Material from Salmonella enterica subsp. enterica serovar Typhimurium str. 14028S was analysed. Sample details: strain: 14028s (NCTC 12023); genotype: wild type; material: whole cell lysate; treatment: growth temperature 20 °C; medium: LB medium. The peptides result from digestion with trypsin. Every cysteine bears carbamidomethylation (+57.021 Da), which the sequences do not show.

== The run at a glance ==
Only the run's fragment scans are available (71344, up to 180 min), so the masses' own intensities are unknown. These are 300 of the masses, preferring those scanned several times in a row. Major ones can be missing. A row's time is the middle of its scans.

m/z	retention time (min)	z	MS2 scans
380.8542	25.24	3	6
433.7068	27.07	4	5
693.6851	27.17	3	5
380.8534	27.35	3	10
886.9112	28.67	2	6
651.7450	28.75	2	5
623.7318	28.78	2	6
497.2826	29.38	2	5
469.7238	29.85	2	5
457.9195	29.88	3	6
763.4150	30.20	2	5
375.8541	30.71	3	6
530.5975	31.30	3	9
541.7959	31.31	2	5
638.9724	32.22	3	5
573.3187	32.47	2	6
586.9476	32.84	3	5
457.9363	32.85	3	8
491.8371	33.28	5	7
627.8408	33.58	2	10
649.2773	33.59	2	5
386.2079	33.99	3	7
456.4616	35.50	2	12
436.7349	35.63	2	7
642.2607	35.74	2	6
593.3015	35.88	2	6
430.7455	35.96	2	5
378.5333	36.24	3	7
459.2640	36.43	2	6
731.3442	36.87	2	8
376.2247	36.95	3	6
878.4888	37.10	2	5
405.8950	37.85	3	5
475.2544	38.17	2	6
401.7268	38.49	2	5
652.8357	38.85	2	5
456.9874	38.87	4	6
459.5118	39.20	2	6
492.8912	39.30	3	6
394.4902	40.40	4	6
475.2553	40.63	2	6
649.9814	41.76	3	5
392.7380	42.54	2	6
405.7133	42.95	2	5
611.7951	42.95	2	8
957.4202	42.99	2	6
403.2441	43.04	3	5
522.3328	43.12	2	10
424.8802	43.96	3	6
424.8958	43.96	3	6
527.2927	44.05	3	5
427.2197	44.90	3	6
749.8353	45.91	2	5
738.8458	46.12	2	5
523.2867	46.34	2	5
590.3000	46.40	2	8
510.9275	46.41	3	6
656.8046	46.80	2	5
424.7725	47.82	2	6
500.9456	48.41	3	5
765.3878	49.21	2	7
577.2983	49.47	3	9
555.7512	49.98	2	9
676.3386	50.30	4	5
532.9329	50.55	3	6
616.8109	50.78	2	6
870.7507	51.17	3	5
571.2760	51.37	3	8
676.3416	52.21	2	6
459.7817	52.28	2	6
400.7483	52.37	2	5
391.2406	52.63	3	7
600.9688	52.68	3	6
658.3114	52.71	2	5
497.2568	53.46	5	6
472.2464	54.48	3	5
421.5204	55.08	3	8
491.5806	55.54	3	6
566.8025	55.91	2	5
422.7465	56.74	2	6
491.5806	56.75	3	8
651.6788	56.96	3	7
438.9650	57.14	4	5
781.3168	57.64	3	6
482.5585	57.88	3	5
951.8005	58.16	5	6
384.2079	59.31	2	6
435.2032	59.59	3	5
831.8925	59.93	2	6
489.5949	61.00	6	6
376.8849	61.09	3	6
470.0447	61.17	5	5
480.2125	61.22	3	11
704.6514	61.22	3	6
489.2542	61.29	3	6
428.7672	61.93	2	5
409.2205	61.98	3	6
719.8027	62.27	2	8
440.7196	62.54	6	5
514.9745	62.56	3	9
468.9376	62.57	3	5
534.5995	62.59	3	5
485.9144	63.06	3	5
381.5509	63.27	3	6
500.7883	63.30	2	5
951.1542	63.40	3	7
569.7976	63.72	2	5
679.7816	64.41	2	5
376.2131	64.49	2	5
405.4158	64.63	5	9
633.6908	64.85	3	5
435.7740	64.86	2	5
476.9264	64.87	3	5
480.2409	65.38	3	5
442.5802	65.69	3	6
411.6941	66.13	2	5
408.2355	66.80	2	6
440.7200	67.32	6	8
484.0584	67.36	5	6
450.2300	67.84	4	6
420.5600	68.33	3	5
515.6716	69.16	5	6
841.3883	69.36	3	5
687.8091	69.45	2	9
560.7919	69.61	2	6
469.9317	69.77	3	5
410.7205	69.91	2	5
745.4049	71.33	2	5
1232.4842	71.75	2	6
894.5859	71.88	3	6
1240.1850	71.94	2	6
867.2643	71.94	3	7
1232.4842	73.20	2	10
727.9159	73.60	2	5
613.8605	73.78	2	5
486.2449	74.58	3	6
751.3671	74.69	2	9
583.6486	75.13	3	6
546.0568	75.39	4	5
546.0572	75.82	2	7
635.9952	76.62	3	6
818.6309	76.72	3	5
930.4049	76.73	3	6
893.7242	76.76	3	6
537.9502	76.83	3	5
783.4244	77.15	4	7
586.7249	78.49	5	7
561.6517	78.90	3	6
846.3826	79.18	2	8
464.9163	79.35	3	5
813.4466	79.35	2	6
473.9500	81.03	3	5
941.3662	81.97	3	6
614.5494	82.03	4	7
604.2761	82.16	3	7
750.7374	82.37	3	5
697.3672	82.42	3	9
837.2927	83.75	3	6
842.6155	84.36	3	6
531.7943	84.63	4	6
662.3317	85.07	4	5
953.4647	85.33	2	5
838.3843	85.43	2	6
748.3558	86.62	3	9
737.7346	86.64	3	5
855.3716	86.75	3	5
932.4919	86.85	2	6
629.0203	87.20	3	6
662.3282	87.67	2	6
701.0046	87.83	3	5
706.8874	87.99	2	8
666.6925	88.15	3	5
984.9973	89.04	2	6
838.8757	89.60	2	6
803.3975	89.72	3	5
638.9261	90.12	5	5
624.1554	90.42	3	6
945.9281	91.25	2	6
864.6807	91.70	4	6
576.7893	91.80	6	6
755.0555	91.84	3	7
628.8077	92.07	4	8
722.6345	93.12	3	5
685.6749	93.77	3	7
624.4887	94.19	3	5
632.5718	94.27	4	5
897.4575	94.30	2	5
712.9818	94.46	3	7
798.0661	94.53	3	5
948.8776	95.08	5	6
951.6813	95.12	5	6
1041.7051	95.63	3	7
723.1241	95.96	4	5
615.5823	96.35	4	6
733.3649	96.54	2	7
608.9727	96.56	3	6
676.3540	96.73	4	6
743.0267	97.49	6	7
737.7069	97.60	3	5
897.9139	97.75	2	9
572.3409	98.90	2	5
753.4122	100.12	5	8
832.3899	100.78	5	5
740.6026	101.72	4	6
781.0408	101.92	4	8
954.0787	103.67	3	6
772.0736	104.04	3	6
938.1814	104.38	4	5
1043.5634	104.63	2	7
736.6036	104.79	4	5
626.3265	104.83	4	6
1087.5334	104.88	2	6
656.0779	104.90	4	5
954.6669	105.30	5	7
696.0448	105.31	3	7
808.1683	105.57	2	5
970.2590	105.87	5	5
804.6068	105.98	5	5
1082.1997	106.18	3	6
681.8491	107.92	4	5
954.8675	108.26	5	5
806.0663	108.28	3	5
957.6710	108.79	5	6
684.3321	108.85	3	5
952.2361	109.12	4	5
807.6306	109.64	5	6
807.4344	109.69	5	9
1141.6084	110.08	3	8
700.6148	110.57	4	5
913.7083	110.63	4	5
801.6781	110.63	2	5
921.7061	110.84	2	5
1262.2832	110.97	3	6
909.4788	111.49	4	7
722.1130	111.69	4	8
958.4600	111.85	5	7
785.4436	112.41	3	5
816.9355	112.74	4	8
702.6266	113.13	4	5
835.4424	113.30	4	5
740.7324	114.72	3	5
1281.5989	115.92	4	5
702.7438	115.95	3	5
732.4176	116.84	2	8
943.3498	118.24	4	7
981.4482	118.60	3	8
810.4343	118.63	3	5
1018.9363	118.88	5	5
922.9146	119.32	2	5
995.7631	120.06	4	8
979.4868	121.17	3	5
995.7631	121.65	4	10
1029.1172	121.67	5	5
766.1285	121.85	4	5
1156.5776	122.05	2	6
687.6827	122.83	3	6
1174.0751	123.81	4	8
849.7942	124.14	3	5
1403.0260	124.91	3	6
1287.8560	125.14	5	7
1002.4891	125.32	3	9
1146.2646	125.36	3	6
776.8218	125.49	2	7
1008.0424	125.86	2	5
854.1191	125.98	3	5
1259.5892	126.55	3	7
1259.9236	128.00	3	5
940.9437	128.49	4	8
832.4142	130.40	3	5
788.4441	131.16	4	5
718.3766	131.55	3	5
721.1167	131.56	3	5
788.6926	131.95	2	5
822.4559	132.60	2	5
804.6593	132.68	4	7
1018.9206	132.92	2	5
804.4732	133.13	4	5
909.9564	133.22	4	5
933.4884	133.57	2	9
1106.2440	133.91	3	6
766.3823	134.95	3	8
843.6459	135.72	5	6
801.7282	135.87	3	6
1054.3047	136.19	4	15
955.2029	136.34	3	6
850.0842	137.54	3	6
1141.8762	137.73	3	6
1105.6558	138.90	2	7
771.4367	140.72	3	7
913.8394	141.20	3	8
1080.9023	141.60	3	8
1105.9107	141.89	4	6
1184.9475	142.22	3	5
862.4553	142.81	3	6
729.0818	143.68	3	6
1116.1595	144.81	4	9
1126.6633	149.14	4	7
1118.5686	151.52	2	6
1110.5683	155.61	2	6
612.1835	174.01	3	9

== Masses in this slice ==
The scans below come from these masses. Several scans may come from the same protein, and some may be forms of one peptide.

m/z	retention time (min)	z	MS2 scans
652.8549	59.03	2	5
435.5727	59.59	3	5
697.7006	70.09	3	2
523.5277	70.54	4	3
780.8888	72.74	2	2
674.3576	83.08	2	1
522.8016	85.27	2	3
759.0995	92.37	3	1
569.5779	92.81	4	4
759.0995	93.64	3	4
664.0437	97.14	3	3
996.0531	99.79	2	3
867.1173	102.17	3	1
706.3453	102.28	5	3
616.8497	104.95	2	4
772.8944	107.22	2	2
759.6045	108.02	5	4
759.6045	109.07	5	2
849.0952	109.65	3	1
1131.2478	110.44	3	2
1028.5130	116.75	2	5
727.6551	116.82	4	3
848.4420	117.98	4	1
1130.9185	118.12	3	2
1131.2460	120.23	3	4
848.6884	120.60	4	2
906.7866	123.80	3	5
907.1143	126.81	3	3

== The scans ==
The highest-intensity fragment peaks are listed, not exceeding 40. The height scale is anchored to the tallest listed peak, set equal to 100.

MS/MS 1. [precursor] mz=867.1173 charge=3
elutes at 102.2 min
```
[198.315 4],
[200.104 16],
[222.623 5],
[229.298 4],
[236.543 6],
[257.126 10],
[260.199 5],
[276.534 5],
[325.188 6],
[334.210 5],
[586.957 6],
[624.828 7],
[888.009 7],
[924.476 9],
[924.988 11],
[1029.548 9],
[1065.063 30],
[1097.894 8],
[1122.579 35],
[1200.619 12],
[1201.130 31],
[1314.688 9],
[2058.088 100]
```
Explained peaks:
200.104  b_2
257.126  b_3
260.199  y_2
325.188  int PLN
924.476  y_16^2
1029.548  y_18^2
1065.063  y_19^2
1122.579  y_20^2
1200.619  y_22^2
1201.130  y_22^2 13C
2058.088  y_18
Putative peptide: AQGVDAPLNIIACENMVRGTTQLK
Estimated confidence: probable, 90%
From: Mannitol-1-phosphate 5-dehydrogenase (mtlD, Q8ZL67)

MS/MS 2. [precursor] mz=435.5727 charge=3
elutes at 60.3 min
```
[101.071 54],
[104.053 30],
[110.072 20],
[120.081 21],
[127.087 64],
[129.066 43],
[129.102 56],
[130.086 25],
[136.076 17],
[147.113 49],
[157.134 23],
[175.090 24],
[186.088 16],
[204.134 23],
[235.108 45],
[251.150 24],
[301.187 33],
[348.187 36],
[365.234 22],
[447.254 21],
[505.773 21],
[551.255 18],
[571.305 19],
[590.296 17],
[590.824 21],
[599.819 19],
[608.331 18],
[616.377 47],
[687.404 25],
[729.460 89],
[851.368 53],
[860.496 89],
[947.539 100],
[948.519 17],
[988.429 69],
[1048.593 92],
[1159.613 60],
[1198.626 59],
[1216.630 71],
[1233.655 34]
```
Explained peaks:
101.071  a_2
104.053  immonium M
129.066  b_2
129.102  y_1-H2O
130.086  y_1-NH3
147.113  y_1
186.088  int GQ
365.234  y_6^2
608.331  y_11-H2O^2
616.377  y_5
729.460  y_6
860.496  y_7
947.539  y_8
1048.593  y_9
1159.613  y_10-NH3
1216.630  y_11-NH3
1233.655  y_11
Putative peptide: AGQTSMIARLEK
Estimated confidence: confident, 99%
From: Fructose-bisphosphate aldolase (fba, A0A0F6B6G8)

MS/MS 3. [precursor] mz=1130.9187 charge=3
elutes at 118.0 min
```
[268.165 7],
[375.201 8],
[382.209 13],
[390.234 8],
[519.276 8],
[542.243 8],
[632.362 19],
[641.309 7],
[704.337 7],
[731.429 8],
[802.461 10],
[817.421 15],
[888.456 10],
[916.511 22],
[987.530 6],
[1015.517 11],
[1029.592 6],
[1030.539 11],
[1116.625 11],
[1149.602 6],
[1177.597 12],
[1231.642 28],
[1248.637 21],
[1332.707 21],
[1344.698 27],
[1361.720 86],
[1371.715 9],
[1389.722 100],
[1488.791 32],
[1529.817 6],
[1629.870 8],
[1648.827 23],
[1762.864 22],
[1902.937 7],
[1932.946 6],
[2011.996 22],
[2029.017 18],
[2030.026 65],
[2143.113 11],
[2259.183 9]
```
Explained peaks:
268.165  int PAV
375.201  b_3
382.209  int PAVN
390.234  y_4
519.276  y_5
542.243  int PAVNC
632.362  y_6
641.309  int PAVNCV
731.429  y_7
916.511  y_9
1015.517  y_20^2
1029.592  y_10
1030.539  b_9
1116.625  y_11
1149.602  a_10
1177.597  b_10
1231.642  y_12
1248.637  b_11
1332.707  y_13
1344.698  b_12-NH3
1361.720  b_12
1371.715  y_14-H2O
1389.722  y_14
1488.791  y_15
1529.817  b_14
1648.827  y_16
1762.864  y_17
1902.937  b_17
2011.996  y_20-H2O
2030.026  y_20
2143.113  y_21
Putative peptide: VFQVAKENNFALPAVNCVGTDSINAVLETAAK
Estimated confidence: confident, 99%
From: Fructose-bisphosphate aldolase (fba, A0A0F6B6G8)

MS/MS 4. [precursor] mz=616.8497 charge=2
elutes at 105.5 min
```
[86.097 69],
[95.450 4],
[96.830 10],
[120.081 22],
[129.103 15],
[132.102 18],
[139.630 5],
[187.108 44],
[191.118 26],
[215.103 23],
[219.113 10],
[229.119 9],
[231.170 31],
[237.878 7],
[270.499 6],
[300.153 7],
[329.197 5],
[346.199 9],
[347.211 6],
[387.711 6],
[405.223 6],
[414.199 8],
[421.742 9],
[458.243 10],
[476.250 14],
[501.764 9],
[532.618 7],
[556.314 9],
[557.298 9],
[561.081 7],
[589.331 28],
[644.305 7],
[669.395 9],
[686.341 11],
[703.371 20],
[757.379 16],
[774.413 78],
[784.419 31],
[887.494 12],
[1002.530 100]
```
Explained peaks:
86.097  immonium L/I
120.081  immonium F
132.102  y_1
187.108  int DV-CO
191.118  a_2
215.103  int DV
219.113  b_2
229.119  int ID
231.170  y_2
300.153  int AID
329.197  b_3-H2O
346.199  y_3
347.211  b_3
387.711  b_7^2
414.199  int NAID
458.243  b_4-H2O
476.250  b_4
501.764  b_9^2
589.331  b_5
686.341  b_6-NH3
703.371  b_6
757.379  b_7-NH3
774.413  b_7
887.494  b_8
1002.530  b_9
Putative peptide: AFKELNAIDVL
Estimated confidence: confident, 99%
From: Fructose-bisphosphate aldolase (fba, A0A0F6B6G8)

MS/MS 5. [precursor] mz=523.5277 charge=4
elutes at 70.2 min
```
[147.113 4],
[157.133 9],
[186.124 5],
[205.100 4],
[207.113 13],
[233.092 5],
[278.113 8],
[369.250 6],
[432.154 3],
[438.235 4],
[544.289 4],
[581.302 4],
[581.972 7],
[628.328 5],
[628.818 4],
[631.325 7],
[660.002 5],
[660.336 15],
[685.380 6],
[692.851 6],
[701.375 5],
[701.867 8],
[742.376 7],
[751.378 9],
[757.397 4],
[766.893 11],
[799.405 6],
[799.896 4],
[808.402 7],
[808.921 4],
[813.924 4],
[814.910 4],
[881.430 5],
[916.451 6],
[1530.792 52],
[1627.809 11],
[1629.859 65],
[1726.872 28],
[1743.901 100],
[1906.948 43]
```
Explained peaks:
147.113  y_1
157.133  a_2
278.113  int YN
438.235  y_7^2
544.289  b_10^2
581.972  y_15^3
660.002  y_17^3
692.851  y_12-NH3^2
701.375  y_12^2
742.376  b_13-NH3^2
1530.792  y_13
1629.859  y_14
1726.872  y_15-NH3
1743.901  y_15
1906.948  y_16
Putative peptide: IAYNVEAARVEQRTDLDK
Estimated confidence: confident, 99%
From: DNA-directed RNA polymerase subunit alpha (rpoA, P0A7Z7)

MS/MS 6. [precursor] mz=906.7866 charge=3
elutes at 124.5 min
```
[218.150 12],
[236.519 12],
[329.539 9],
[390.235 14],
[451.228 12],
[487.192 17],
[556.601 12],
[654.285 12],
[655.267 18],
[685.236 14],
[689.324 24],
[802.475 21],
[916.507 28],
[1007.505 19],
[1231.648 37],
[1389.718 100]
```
Against scan 3, the neutral mass is about 672.40 Da lighter. Shared peaks include scan 3's y_4, y_9, y_12 and y_14. Shifted by that mass: that scan's b_12 to 689.324 (b_6 here).
Explained peaks:
218.150  y_2
390.235  y_4
487.192  b_4-H2O
689.324  b_6
802.475  y_8
916.507  y_9
1231.648  y_12
1389.718  y_14
Putative peptide: ENNFALPAVNCVGTDSINAVLETAAK
Estimated confidence: probable, 90%
From: Fructose-bisphosphate aldolase (fba, A0A0F6B6G8)

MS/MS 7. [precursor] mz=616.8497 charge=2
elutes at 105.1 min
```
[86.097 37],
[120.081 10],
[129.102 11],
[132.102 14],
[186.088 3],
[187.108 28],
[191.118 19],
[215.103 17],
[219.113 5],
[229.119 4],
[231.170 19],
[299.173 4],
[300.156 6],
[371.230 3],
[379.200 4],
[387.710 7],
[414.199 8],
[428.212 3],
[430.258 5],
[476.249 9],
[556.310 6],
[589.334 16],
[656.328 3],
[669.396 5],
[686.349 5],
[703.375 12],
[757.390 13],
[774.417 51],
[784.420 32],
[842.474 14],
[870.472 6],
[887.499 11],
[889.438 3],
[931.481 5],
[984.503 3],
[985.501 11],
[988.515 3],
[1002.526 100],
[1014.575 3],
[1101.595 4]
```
The same precursor as scan 4 and at about the same time. Shared peaks include that scan's b_5, b_6, b_7, b_7^2, b_8, b_9, y_1 and y_2.
Explained peaks:
86.097  immonium L/I
120.081  immonium F
132.102  y_1
186.088  int NA
187.108  int DV-CO
191.118  a_2
215.103  int DV
219.113  b_2
229.119  int ID
231.170  y_2
299.173  int LNA
300.156  int AID
371.230  int KEL
379.200  b_7-NH3^2
387.710  b_7^2
414.199  int NAID
428.212  int ELNA
476.249  b_4
589.334  b_5
686.349  b_6-NH3
703.375  b_6
757.390  b_7-NH3
774.417  b_7
870.472  b_8-NH3
887.499  b_8
984.503  b_9-H2O
985.501  b_9-NH3
1002.526  b_9
1014.575  y_9
1101.595  b_10
Putative peptide: AFKELNAIDVL
Estimated confidence: confident, 99%
From: Fructose-bisphosphate aldolase (fba, A0A0F6B6G8)

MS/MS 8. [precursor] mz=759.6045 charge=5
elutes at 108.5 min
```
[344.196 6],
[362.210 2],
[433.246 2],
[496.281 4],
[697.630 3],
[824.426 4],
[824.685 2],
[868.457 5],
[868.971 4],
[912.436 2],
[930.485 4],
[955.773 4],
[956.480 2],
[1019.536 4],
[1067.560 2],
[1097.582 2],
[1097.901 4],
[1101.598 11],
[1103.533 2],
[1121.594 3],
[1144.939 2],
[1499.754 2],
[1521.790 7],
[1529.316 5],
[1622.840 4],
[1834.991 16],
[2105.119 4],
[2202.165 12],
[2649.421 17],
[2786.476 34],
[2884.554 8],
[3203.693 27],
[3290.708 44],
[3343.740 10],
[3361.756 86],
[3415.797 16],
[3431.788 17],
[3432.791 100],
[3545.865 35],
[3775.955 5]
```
Explained peaks:
344.196  b_3-H2O
362.210  b_3
433.246  b_4
496.281  y_4
824.426  b_24^3
868.457  y_15^2
1019.536  y_28^3
1097.582  y_30^3
1101.598  y_20^2
1144.939  y_32^3
1521.790  y_13
1622.840  y_14
1834.991  y_16
2105.119  y_19
2202.165  y_20
2649.421  y_24
2786.476  y_25
3203.693  y_29
3290.708  y_30
3343.740  y_31-H2O
3361.756  y_31
3415.797  y_32-NH3
3432.791  y_32
3545.865  y_33
Putative peptide: FTIAASFGNVHGVYKPGNVVLTPTILRDSQDYVSK
Estimated confidence: probable, 90%
From: Fructose-bisphosphate aldolase (fba, A0A0F6B6G8)

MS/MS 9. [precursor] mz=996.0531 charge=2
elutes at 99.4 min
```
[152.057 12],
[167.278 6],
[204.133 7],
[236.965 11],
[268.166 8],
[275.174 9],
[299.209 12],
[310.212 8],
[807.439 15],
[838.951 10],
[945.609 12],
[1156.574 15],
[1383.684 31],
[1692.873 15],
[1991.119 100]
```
Explained peaks:
204.133  y_2
268.166  int APV
275.174  y_3
299.209  b_3
310.212  int PVI
807.439  y_9
1156.574  y_12
1383.684  y_14
1692.873  y_17
Putative peptide: VKAPVIVQFSN[+0.9840]GGASFIAGK
Estimated confidence: probable, 90%
From: Fructose-bisphosphate aldolase (fba, A0A0F6B6G8)

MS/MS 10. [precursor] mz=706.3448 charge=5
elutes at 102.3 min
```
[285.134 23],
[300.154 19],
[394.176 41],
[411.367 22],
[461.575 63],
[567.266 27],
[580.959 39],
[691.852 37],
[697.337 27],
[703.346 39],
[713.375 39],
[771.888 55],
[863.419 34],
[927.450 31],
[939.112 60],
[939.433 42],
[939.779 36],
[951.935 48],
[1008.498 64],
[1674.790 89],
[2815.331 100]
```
Explained peaks:
285.134  b_2
394.176  y_3
567.266  b_6-H2O
580.959  b_16^3
713.375  b_7
863.419  y_7
939.112  y_24^3
951.935  y_16^2
1008.498  y_17^2
1674.790  y_14
2815.331  y_24
Putative peptide: HFAATGKPLFSSHMIDLSEESLHENIEICSK
Estimated confidence: probable, 90%
From: Fructose-bisphosphate aldolase (fba, A0A0F6B6G8)

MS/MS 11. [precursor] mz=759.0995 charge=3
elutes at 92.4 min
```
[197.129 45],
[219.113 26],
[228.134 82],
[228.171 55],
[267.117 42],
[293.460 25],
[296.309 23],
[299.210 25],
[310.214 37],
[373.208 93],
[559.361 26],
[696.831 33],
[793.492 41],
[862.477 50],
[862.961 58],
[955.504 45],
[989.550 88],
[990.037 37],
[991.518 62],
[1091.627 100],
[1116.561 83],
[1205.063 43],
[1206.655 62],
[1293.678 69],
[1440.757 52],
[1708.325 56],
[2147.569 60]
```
Against scan 9, this peptide measures about 284.19 Da heavier. Shared peaks include that scan's b_3. Moved by the same mass: that scan's y_3 to 559.361 (y_6 here), y_9 to 1091.627 (y_12 here), y_12 to 1440.757 (y_15 here).
Explained peaks:
228.171  b_2
299.210  b_3
310.214  int PVI
559.361  y_6
1091.627  y_12
1206.655  y_13
1293.678  y_14
1440.757  y_15
Putative peptide: VKAPVIVQFSN[+0.9840]GGASFIAGKGVK
Estimated confidence: probable, 90%
From: Fructose-bisphosphate aldolase (fba, A0A0F6B6G8)

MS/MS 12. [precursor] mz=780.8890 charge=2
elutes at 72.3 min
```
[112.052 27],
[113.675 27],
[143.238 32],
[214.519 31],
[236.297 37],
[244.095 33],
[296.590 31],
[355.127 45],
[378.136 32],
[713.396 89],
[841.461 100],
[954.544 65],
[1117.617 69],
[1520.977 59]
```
Explained peaks:
244.095  b_2
355.127  b_3-H2O
713.396  y_7
841.461  y_8
954.544  y_9
1117.617  y_10
Putative peptide: ENEAYLQGQLGNPK
Estimated confidence: probable, 90%
From: Fructose-bisphosphate aldolase (fba, A0A0F6B6G8)

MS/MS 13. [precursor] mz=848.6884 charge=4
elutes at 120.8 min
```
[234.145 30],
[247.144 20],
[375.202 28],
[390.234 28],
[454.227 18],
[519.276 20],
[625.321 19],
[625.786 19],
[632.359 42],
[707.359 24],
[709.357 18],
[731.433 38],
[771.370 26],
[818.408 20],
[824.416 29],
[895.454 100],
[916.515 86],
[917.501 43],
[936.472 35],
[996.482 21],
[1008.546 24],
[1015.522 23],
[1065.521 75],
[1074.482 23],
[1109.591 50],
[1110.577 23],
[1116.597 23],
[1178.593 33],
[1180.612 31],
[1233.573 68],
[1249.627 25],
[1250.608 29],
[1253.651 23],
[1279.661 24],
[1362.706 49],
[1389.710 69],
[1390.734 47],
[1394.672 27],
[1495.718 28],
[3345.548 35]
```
Explained peaks:
247.144  b_2
375.202  b_3
390.234  y_4
519.276  y_5
625.321  b_11^2
632.359  y_6
731.433  y_7
916.515  y_9
1015.522  y_20^2
1178.593  b_10
1249.627  b_11
1362.706  b_12
1389.710  y_14
Putative peptide: VFQVAKEN[+0.9840]NFALPAVNCVGTDSINAVLETAAK
Estimated confidence: possible, 45%
Also possible: VFQVAKENN[+0.9840]FALPAVNCVGTDSINAVLETAAK (possible, 40%)
Same sequence; the site is what is uncertain.
From: Fructose-bisphosphate aldolase (fba, A0A0F6B6G8)

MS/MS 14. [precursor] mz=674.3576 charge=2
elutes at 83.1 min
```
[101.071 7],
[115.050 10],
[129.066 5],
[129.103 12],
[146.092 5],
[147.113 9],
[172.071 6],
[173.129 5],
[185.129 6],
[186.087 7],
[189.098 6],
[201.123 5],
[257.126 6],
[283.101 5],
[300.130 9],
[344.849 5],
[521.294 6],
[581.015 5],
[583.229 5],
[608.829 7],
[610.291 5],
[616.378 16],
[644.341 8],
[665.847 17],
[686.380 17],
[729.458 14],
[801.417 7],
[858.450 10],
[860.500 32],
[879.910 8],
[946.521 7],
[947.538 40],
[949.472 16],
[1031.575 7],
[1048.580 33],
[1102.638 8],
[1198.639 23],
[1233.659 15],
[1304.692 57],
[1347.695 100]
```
Against scan 2, the neutral mass is about 43.00 Da heavier. The peaks in common include that scan's y_1, y_5, y_6, y_7, y_8, y_9 and y_11. Shifted by that mass: that scan's b_2 to 172.071.
Explained peaks:
101.071  immonium Q
115.050  b_1
129.103  y_1-H2O
147.113  y_1
172.071  b_2
283.101  b_3-NH3
300.130  b_3
608.829  y_11-NH3^2
616.378  y_5
665.847  precursor-NH3^2
729.458  y_6
860.500  y_7
947.538  y_8
1048.580  y_9
1233.659  y_11
1347.695  precursor
Putative peptide: [+43.0058]-AGQTSMIARLEK
Estimated confidence: probable, 85%
From: Fructose-bisphosphate aldolase (fba, A0A0F6B6G8)

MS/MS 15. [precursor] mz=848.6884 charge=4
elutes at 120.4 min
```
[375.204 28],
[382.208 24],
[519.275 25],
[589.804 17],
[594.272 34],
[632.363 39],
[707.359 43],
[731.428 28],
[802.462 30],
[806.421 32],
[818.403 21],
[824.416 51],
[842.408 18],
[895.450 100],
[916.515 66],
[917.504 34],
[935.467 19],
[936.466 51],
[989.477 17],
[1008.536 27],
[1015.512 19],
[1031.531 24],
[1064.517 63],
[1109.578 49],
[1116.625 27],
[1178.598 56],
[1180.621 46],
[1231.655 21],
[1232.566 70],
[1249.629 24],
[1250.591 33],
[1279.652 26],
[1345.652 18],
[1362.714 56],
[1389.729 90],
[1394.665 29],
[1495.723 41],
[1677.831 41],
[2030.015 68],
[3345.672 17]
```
Explained peaks:
375.204  b_3
382.208  int PAVN
519.275  y_5
589.804  b_10^2
632.363  y_6
731.428  y_7
802.462  y_8
806.421  b_15-H2O^2
916.515  y_9
1015.512  y_20^2
1031.531  b_9
1116.625  y_11
1178.598  b_10
1231.655  y_12
1249.629  b_11
1345.652  b_12-NH3
1362.714  b_12
1389.729  y_14
2030.015  y_20
Putative peptide: VFQVAKEN[+0.9840]NFALPAVNCVGTDSINAVLETAAK
Estimated confidence: possible, 45%
Also possible: VFQVAKENN[+0.9840]FALPAVNCVGTDSINAVLETAAK (possible, 40%)
Same sequence; the site is what is uncertain.
From: Fructose-bisphosphate aldolase (fba, A0A0F6B6G8)

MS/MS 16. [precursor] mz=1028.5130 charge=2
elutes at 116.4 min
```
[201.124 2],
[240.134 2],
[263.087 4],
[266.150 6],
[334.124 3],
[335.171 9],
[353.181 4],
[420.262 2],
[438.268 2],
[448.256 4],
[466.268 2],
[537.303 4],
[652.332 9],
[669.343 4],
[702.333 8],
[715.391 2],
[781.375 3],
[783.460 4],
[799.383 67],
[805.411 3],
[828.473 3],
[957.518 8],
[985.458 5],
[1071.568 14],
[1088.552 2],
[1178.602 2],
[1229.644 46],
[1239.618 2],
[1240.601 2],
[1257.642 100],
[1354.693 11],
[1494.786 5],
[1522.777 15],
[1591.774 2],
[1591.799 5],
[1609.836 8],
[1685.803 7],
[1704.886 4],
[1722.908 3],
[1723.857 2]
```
Explained peaks:
201.124  int LS
240.134  b_3-H2O
263.087  y_2
266.150  int PPA
334.124  y_3
353.181  int PPAS
466.268  int PPASI
537.303  int PPASIA
669.343  b_12-NH3^2
702.333  y_7
715.391  b_7
781.375  y_8-H2O
799.383  y_8
805.411  b_15^2
828.473  b_8
957.518  b_9
985.458  y_9
1071.568  b_10
1229.644  a_11
1239.618  b_11-H2O
1240.601  b_11-NH3
1257.642  b_11
1354.693  b_12
1494.786  a_14
1522.777  b_14
1591.799  b_15-H2O
1609.836  b_15
1685.803  y_15
1704.886  b_16-H2O
1722.908  b_16
Putative peptide: GLSLGMRLENWPPASIADE
Estimated confidence: confident, 99%
From: DNA-directed RNA polymerase subunit alpha (rpoA, P0A7Z7)

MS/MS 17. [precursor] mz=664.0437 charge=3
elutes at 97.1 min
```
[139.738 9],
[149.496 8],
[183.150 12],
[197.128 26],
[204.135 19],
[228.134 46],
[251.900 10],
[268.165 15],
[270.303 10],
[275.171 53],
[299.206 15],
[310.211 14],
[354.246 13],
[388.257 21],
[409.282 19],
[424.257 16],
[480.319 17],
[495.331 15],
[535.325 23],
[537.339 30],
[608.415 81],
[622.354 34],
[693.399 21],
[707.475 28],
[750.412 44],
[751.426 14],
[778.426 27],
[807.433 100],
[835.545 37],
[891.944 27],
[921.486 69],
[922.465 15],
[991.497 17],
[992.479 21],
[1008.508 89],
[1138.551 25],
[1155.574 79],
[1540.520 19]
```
Compared with scan 9, this peptide measures about 0.98 Da lighter. The peaks in common include that scan's b_3, y_2, y_3 and y_9. Moved by the same mass: scan 9's y_12 to 1155.574.
Explained peaks:
197.128  int PV
204.135  y_2
228.134  int VQ
268.165  y_5^2
275.171  y_3
299.206  b_3
310.211  int PVI
354.246  b_7^2
388.257  y_4
409.282  int PVIV
495.331  b_5
535.325  y_5
537.339  int PVIVQ
608.415  b_6
622.354  y_6
693.399  y_7
707.475  b_7
750.412  y_8
807.433  y_9
835.545  b_8
921.486  y_10
991.497  y_11-NH3
1008.508  y_11
1138.551  y_12-NH3
1155.574  y_12
Putative peptide: VKAPVIVQFSNGGASFIAGK
Estimated confidence: confident, 99%
From: Fructose-bisphosphate aldolase (fba, A0A0F6B6G8)

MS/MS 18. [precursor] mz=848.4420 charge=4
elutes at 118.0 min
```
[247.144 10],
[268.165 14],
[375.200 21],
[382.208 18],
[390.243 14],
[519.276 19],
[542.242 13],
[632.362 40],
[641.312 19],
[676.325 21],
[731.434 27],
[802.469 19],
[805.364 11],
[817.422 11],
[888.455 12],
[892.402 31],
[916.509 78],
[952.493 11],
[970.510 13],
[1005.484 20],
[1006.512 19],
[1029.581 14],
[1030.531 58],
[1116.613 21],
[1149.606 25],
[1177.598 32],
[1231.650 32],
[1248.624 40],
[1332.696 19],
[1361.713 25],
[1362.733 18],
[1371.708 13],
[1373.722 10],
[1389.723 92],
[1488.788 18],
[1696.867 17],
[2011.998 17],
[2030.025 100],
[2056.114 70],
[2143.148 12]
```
The same neutral mass as scan 3, in a different charge state and at about the same time. The peaks in common include scan 3's y_9, y_10, y_11, y_12, y_13, y_14, y_15 and y_20.
Explained peaks:
247.144  b_2
268.165  int PAV
375.200  b_3
382.208  int PAVN
519.276  y_5
542.242  int PAVNC
632.362  y_6
731.434  y_7
802.469  y_8
916.509  y_9
1006.512  y_20-H2O^2
1029.581  y_10
1030.531  b_9
1116.613  y_11
1149.606  a_10
1177.598  b_10
1231.650  y_12
1248.624  b_11
1332.696  y_13
1361.713  b_12
1371.708  y_14-H2O
1389.723  y_14
1488.788  y_15
2011.998  y_20-H2O
2030.025  y_20
Putative peptide: VFQVAKENNFALPAVNCVGTDSINAVLETAAK
Estimated confidence: confident, 99%
From: Fructose-bisphosphate aldolase (fba, A0A0F6B6G8)
Likely interfering peptide: LIELVEESGISELEISEGEESVR (3+, m/z 849.44): y_6 676.325, y_7 805.364, y_8 892.402, b_9 970.510, y_9 1005.484

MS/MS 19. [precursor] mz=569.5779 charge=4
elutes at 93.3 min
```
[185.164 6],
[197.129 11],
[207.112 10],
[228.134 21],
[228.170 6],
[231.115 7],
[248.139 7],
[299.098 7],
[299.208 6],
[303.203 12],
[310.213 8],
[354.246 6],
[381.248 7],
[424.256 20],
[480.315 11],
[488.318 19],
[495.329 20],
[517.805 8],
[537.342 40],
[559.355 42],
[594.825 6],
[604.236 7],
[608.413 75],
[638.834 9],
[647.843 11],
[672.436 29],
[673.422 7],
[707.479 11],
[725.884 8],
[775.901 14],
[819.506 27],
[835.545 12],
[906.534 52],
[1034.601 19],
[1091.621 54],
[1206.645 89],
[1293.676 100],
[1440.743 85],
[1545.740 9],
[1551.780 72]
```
Same neutral mass as scan 11, in a different charge state. The peaks in common include that scan's b_2, b_3, y_6, y_12, y_13, y_14 and y_15.
Explained peaks:
197.129  int PV
228.134  int VQ
228.170  b_2
299.208  b_3
303.203  y_3
310.213  int PVI
354.246  b_7^2
381.248  int APVI
488.318  y_5
495.329  b_5
517.805  y_11^2
537.342  int PVIVQ
559.355  y_6
594.825  y_13-H2O^2
608.413  b_6
638.834  y_14-NH3^2
672.436  y_7
707.479  b_7
775.901  y_16-H2O^2
819.506  y_8
835.545  b_8
906.534  y_9
1034.601  y_11
1091.621  y_12
1206.645  y_13
1293.676  y_14
1440.743  y_15
1551.780  y_16-NH3
Putative peptide: VKAPVIVQFSN[+0.9840]GGASFIAGKGVK
Estimated confidence: confident, 98%
From: Fructose-bisphosphate aldolase (fba, A0A0F6B6G8)

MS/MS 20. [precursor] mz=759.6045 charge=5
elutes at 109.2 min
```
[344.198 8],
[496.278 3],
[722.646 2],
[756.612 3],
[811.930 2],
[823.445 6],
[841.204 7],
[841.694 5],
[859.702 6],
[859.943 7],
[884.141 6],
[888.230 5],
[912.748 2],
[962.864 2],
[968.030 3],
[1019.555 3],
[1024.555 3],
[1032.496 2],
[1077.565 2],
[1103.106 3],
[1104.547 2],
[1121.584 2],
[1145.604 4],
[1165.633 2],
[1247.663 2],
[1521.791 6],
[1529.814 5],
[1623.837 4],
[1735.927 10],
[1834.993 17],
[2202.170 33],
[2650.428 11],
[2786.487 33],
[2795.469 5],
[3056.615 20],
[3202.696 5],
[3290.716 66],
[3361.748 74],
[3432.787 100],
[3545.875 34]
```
The same precursor as scan 8. The peaks in common include scan 8's y_13, y_16, y_20, y_25, y_30, y_31, y_32 and y_33.
Explained peaks:
344.198  b_3-H2O
496.278  y_4
811.930  y_14^2
859.943  y_15-NH3^2
1024.555  y_18^2
1165.633  y_21^2
1521.791  y_13
1735.927  y_15
1834.993  y_16
2202.170  y_20
2786.487  y_25
3056.615  y_28
3290.716  y_30
3361.748  y_31
3432.787  y_32
3545.875  y_33
Putative peptide: FTIAASFGNVHGVYKPGNVVLTPTILRDSQDYVSK
Estimated confidence: probable, 90%
From: Fructose-bisphosphate aldolase (fba, A0A0F6B6G8)

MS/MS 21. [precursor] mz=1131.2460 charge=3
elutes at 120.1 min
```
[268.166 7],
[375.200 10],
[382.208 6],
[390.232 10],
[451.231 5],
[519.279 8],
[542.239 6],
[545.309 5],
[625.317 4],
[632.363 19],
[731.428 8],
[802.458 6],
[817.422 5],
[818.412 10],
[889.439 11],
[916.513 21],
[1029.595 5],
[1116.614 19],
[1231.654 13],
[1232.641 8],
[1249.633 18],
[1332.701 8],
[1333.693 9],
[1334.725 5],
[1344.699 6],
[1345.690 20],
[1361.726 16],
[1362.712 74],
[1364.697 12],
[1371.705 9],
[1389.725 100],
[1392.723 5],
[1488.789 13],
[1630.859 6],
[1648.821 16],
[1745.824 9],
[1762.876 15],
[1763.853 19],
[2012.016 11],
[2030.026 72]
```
Explained peaks:
268.166  int PAV
375.200  b_3
382.208  int PAVN
390.232  y_4
519.279  y_5
542.239  int PAVNC
545.309  b_5
625.317  b_11^2
632.363  y_6
731.428  y_7
802.458  b_7
916.513  y_9
1029.595  y_10
1116.614  y_11
1231.654  y_12
1249.633  b_11
1332.701  y_13
1333.693  y_13 13C
1344.699  b_12-H2O
1345.690  b_12-NH3
1362.712  b_12
1371.705  y_14-H2O
1389.725  y_14
1488.789  y_15
1648.821  y_16
1745.824  y_17-NH3
1762.876  y_17
2012.016  y_20-H2O
2030.026  y_20
Putative peptide: VFQVAKENN[+0.9840]FALPAVNCVGTDSINAVLETAAK
Estimated confidence: possible, 50%
Also possible: VFQVAKEN[+0.9840]NFALPAVNCVGTDSINAVLETAAK (possible, 45%)
Same sequence; the site is what is uncertain.
From: Fructose-bisphosphate aldolase (fba, A0A0F6B6G8)

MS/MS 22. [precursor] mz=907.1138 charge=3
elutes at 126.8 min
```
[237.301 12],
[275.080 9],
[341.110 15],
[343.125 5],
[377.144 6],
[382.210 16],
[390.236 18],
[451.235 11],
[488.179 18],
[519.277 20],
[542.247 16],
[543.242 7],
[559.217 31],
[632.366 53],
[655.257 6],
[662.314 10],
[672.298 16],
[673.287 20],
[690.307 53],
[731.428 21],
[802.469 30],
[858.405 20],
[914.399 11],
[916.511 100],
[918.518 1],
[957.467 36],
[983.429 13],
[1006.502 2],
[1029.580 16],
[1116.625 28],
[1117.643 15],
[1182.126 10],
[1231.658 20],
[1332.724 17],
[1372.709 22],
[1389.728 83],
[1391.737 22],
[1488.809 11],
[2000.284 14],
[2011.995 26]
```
Relative to scan 6, this peptide measures about 0.98 Da heavier. The peaks in common include that scan's y_4, y_8, y_9, y_12 and y_14. Moved by the same mass: scan 6's b_6 to 690.307.
Explained peaks:
275.080  int NC
341.110  b_3-H2O
377.144  int N[+0.9840]NF
382.210  int PAVN
390.236  y_4
488.179  b_4-H2O
519.277  y_5
559.217  b_5-H2O
632.366  y_6
662.314  a_6
672.298  b_6-H2O
673.287  b_6-NH3
690.307  b_6
731.428  y_7
802.469  y_8
858.405  b_8
916.511  y_9
957.467  b_9
1006.502  y_20-H2O^2
1029.580  y_10
1116.625  y_11
1231.658  y_12
1332.724  y_13
1372.709  y_14-NH3
1389.728  y_14
1488.809  y_15
2011.995  y_20-H2O
Putative peptide: EN[+0.9840]NFALPAVNCVGTDSINAVLETAAK
Estimated confidence: possible, 50%
Also possible: ENN[+0.9840]FALPAVNCVGTDSINAVLETAAK (possible, 45%)
Same sequence; the site is what is uncertain.
From: Fructose-bisphosphate aldolase (fba, A0A0F6B6G8)

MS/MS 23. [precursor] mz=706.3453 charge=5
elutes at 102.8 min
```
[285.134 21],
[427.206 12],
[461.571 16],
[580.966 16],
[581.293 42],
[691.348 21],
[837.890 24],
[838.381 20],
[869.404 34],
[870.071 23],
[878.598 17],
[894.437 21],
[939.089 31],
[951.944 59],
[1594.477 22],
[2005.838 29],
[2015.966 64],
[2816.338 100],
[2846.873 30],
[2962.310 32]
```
The same precursor as scan 10 and at about the same time. The peaks in common include that scan's b_2, b_16^3 and y_16^2.
Explained peaks:
285.134  b_2
427.206  b_4
580.966  b_16^3
691.348  b_13^2
837.890  y_14^2
894.437  y_15^2
951.944  y_16^2
2015.966  y_17
Putative peptide: HFAATGKPLFSSHMIDLSEESLHENIEICSK
Estimated confidence: possible, 60%
From: Fructose-bisphosphate aldolase (fba, A0A0F6B6G8), if the peptide is right

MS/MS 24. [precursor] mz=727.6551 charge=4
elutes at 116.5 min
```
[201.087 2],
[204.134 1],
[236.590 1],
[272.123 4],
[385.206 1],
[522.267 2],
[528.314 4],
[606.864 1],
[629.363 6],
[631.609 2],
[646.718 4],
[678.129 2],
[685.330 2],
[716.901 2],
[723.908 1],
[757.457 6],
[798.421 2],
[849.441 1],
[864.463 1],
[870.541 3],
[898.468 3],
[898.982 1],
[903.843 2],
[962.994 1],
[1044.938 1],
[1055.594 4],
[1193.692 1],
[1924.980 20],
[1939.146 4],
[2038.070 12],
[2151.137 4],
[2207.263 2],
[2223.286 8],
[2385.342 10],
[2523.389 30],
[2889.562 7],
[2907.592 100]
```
Explained peaks:
201.087  b_2
204.134  y_2
272.123  b_3
385.206  b_4
522.267  b_5
528.314  y_5
629.363  y_6
646.718  y_17^3
685.330  b_6
757.457  y_7
798.421  b_7
864.463  b_23^3
870.541  y_8
898.468  b_16^2
962.994  b_17^2
1055.594  y_19^2
1924.980  b_17
2038.070  b_18
2151.137  b_19
2223.286  y_20
2523.389  y_22
2907.592  precursor
Putative peptide: AEAIHYIGDLVQRTEVELLKTPNLGK
Estimated confidence: confident, 99%
From: DNA-directed RNA polymerase subunit alpha (rpoA, P0A7Z7)

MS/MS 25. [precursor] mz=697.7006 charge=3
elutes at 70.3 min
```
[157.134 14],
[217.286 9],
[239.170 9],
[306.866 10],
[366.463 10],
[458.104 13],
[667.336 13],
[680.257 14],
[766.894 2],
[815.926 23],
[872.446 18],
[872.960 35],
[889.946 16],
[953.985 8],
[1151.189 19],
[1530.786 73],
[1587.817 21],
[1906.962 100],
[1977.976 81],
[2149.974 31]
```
Explained peaks:
157.134  a_2
872.446  y_15^2
953.985  y_16^2
1530.786  y_13
1906.962  y_16
Putative peptide: IAYNVEAARVEQRTDLDK
Estimated confidence: possible, 60%
From: DNA-directed RNA polymerase subunit alpha (rpoA, P0A7Z7), if the peptide is right

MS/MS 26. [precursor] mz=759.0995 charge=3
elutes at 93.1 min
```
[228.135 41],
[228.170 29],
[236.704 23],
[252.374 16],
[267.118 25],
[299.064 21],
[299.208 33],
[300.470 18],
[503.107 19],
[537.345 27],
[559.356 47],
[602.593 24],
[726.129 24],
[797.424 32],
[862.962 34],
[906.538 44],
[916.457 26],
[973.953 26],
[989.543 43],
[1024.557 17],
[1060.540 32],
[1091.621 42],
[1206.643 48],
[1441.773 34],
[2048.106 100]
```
Same precursor as scan 11. The peaks in common include scan 11's b_2, b_3, y_6, y_12 and y_13.
Explained peaks:
228.135  int VQ
228.170  b_2
299.208  b_3
559.356  y_6
906.538  y_9
1024.557  y_21^2
1091.621  y_12
1206.643  y_13
2048.106  y_21
Putative peptide: VKAPVIVQFSN[+0.9840]GGASFIAGKGVK
Estimated confidence: probable, 90%
From: Fructose-bisphosphate aldolase (fba, A0A0F6B6G8)

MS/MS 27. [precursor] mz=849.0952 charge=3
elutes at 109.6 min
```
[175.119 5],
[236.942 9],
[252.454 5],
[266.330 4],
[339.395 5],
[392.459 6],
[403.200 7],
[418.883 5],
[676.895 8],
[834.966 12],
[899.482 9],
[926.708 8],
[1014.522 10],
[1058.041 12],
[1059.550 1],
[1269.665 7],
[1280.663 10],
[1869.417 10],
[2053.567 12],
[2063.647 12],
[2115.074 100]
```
Explained peaks:
175.119  y_1
834.966  y_14^2
899.482  y_15^2
1014.522  y_17^2
1058.041  y_18^2
2115.074  y_18
Putative peptide: [-17.0265]-QGYVSTEELVEHFSVSPQTIRR
Estimated confidence: possible, 60%
From: DNA-binding transcriptional repressor GlpR (glpR, A0A0F6B7Y4), if the peptide is right

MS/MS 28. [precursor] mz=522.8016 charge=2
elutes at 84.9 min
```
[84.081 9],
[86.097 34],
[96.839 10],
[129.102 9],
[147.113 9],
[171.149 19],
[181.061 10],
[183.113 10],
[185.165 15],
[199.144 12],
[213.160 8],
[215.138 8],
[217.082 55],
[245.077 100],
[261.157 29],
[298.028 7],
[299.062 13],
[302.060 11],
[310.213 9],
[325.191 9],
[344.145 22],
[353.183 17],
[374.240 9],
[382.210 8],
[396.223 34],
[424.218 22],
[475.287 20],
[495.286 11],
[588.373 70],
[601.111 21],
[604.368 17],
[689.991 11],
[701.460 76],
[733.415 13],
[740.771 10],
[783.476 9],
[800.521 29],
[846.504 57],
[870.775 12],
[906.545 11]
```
Explained peaks:
84.081  immonium K-NH3
86.097  immonium L/I
129.102  y_1-H2O
147.113  y_1
185.165  int VI-CO
213.160  int VI
215.138  int LT
217.082  a_2
245.077  b_2
261.157  y_2
344.145  b_3
374.240  y_3
475.287  y_4
588.373  y_5
701.460  y_6
800.521  y_7
Putative peptide: DEVILTLNK
Estimated confidence: confident, 99%
From: DNA-directed RNA polymerase subunit alpha (rpoA, P0A7Z7)

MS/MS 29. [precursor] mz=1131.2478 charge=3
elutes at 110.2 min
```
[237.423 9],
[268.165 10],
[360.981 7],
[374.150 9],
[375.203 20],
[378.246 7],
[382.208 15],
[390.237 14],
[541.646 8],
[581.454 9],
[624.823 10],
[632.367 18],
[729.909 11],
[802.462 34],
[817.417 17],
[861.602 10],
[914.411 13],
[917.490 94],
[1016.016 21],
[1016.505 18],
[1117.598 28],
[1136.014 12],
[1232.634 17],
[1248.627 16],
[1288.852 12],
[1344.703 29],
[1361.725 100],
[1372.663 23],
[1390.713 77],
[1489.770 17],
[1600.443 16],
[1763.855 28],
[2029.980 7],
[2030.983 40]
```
Compared with scan 18, this peptide measures about 0.98 Da heavier. Shared peaks include that scan's b_3, b_11, b_12 and y_6. Moved by the same mass: that scan's y_9 to 917.490, y_11 to 1117.598, y_12 to 1232.634, y_14 to 1390.713, y_15 to 1489.770.
Explained peaks:
268.165  int PAV
374.150  int VNC
375.203  b_3
382.208  int PAVN
390.237  y_4
624.823  b_11^2
632.367  y_6
802.462  b_7
917.490  y_9
1016.016  y_20^2
1117.598  y_11
1232.634  y_12
1248.627  b_11
1344.703  b_12-NH3
1361.725  b_12
1390.713  y_14
1489.770  y_15
1763.855  y_17
2030.983  y_20
Putative peptide: VFQVAKENNFALPAVNCVGTDSIN[+0.9840]AVLETAAK
Estimated confidence: probable, 90%
From: Fructose-bisphosphate aldolase (fba, A0A0F6B6G8)

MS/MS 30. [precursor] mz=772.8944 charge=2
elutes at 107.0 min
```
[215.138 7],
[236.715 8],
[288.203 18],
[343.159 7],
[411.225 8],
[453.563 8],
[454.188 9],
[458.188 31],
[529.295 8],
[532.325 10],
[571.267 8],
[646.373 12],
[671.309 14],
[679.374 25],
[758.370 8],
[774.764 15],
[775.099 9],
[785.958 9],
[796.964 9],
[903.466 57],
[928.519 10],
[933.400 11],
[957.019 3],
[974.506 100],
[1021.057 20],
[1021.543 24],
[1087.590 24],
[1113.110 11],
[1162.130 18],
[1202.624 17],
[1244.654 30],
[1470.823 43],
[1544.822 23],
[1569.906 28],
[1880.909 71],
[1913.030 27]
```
Explained peaks:
288.203  y_2
343.159  b_3
458.188  b_4
532.325  y_4
571.267  b_5
646.373  y_5
903.466  y_7
974.506  y_8
1087.590  y_9
1202.624  y_10
Putative peptide: DLNDLAEQNMILR
Estimated confidence: confident, 99%
From: DNA-binding transcriptional repressor GlpR (glpR, A0A0F6B7Y4)

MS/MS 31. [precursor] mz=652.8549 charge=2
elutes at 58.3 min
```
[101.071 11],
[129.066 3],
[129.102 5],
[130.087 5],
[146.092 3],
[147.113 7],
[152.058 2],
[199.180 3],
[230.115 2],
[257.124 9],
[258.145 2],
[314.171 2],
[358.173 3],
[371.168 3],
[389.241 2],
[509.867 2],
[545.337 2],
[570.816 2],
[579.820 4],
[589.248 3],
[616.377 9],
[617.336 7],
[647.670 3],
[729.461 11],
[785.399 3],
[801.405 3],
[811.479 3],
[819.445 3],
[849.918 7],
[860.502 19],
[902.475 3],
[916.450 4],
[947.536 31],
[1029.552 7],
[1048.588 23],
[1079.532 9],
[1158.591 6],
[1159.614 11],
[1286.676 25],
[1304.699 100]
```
Same neutral mass as scan 2, in a different charge state, but 2 min earlier. The peaks in common include that scan's b_2, y_1, y_5, y_6, y_7, y_8 and y_9.
Explained peaks:
101.071  a_2
129.066  b_2
129.102  y_1-H2O
130.087  y_1-NH3
147.113  y_1
230.115  int QT
257.124  b_3
258.145  y_2-H2O
358.173  b_4
389.241  y_3
545.337  y_4
579.820  y_10-H2O^2
616.377  y_5
617.336  y_11^2
729.461  y_6
860.502  y_7
947.536  y_8
1029.552  b_10
1048.588  y_9
1158.591  b_11
1159.614  y_10-NH3
1304.699  precursor
Putative peptide: AGQTSMIARLEK
Estimated confidence: confident, 99%
From: Fructose-bisphosphate aldolase (fba, A0A0F6B6G8)

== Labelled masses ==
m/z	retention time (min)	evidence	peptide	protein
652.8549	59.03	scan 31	AGQTSMIARLEK	fba
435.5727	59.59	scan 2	AGQTSMIARLEK	fba
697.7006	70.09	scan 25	IAYNVEAARVEQRTDLDK (uncertain)	rpoA, if the peptide is right
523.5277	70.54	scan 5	IAYNVEAARVEQRTDLDK	rpoA
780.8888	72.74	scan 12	ENEAYLQGQLGNPK	fba
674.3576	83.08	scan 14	[+43.0058]-AGQTSMIARLEK	fba
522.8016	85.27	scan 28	DEVILTLNK	rpoA
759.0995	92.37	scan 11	VKAPVIVQFSN[+0.9840]GGASFIAGKGVK	fba
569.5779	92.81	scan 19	VKAPVIVQFSN[+0.9840]GGASFIAGKGVK	fba
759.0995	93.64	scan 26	VKAPVIVQFSN[+0.9840]GGASFIAGKGVK	fba
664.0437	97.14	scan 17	VKAPVIVQFSNGGASFIAGK	fba
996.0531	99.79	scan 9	VKAPVIVQFSN[+0.9840]GGASFIAGK	fba
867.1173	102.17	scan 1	AQGVDAPLNIIACENMVRGTTQLK	mtlD
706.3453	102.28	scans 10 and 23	HFAATGKPLFSSHMIDLSEESLHENIEICSK	fba
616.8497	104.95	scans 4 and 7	AFKELNAIDVL	fba
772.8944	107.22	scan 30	DLNDLAEQNMILR	glpR
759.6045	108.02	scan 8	FTIAASFGNVHGVYKPGNVVLTPTILRDSQDYVSK	fba
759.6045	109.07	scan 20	FTIAASFGNVHGVYKPGNVVLTPTILRDSQDYVSK	fba
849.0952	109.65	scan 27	[-17.0265]-QGYVSTEELVEHFSVSPQTIRR (uncertain)	glpR, if the peptide is right
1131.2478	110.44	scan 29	VFQVAKENNFALPAVNCVGTDSIN[+0.9840]AVLETAAK	fba
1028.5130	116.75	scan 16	GLSLGMRLENWPPASIADE	rpoA
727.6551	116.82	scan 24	AEAIHYIGDLVQRTEVELLKTPNLGK	rpoA
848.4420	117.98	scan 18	VFQVAKENNFALPAVNCVGTDSINAVLETAAK	fba
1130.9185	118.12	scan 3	VFQVAKENNFALPAVNCVGTDSINAVLETAAK	fba
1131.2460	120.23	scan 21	VFQVAKENN[+0.9840]FALPAVNCVGTDSINAVLETAAK (site uncertain)	fba
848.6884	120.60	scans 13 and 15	VFQVAKEN[+0.9840]NFALPAVNCVGTDSINAVLETAAK (site uncertain)	fba
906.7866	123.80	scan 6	ENNFALPAVNCVGTDSINAVLETAAK	fba
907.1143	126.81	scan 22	EN[+0.9840]NFALPAVNCVGTDSINAVLETAAK (site uncertain)	fba

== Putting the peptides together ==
- Scans 2, 3, 4, 6, 7, 8, 9, 10, 11, 12, 13, 14, 15, 17, 18, 19, 20, 21, 22, 26, 29 and 31: 9 peptides of Fructose-bisphosphate aldolase (fba, A0A0F6B6G8). These scans cover residues 21-75, 130-160, 217-251, 306-319 and 337-359 of its 359 residues. Scan 23 may belong here too.
- Scans 5, 16, 24 and 28: 4 peptides of DNA-directed RNA polymerase subunit alpha (rpoA, P0A7Z7). These scans cover residues 96-104, 183-200, 272-297 and 311-329 of its 329 residues. Scan 25 may belong here too.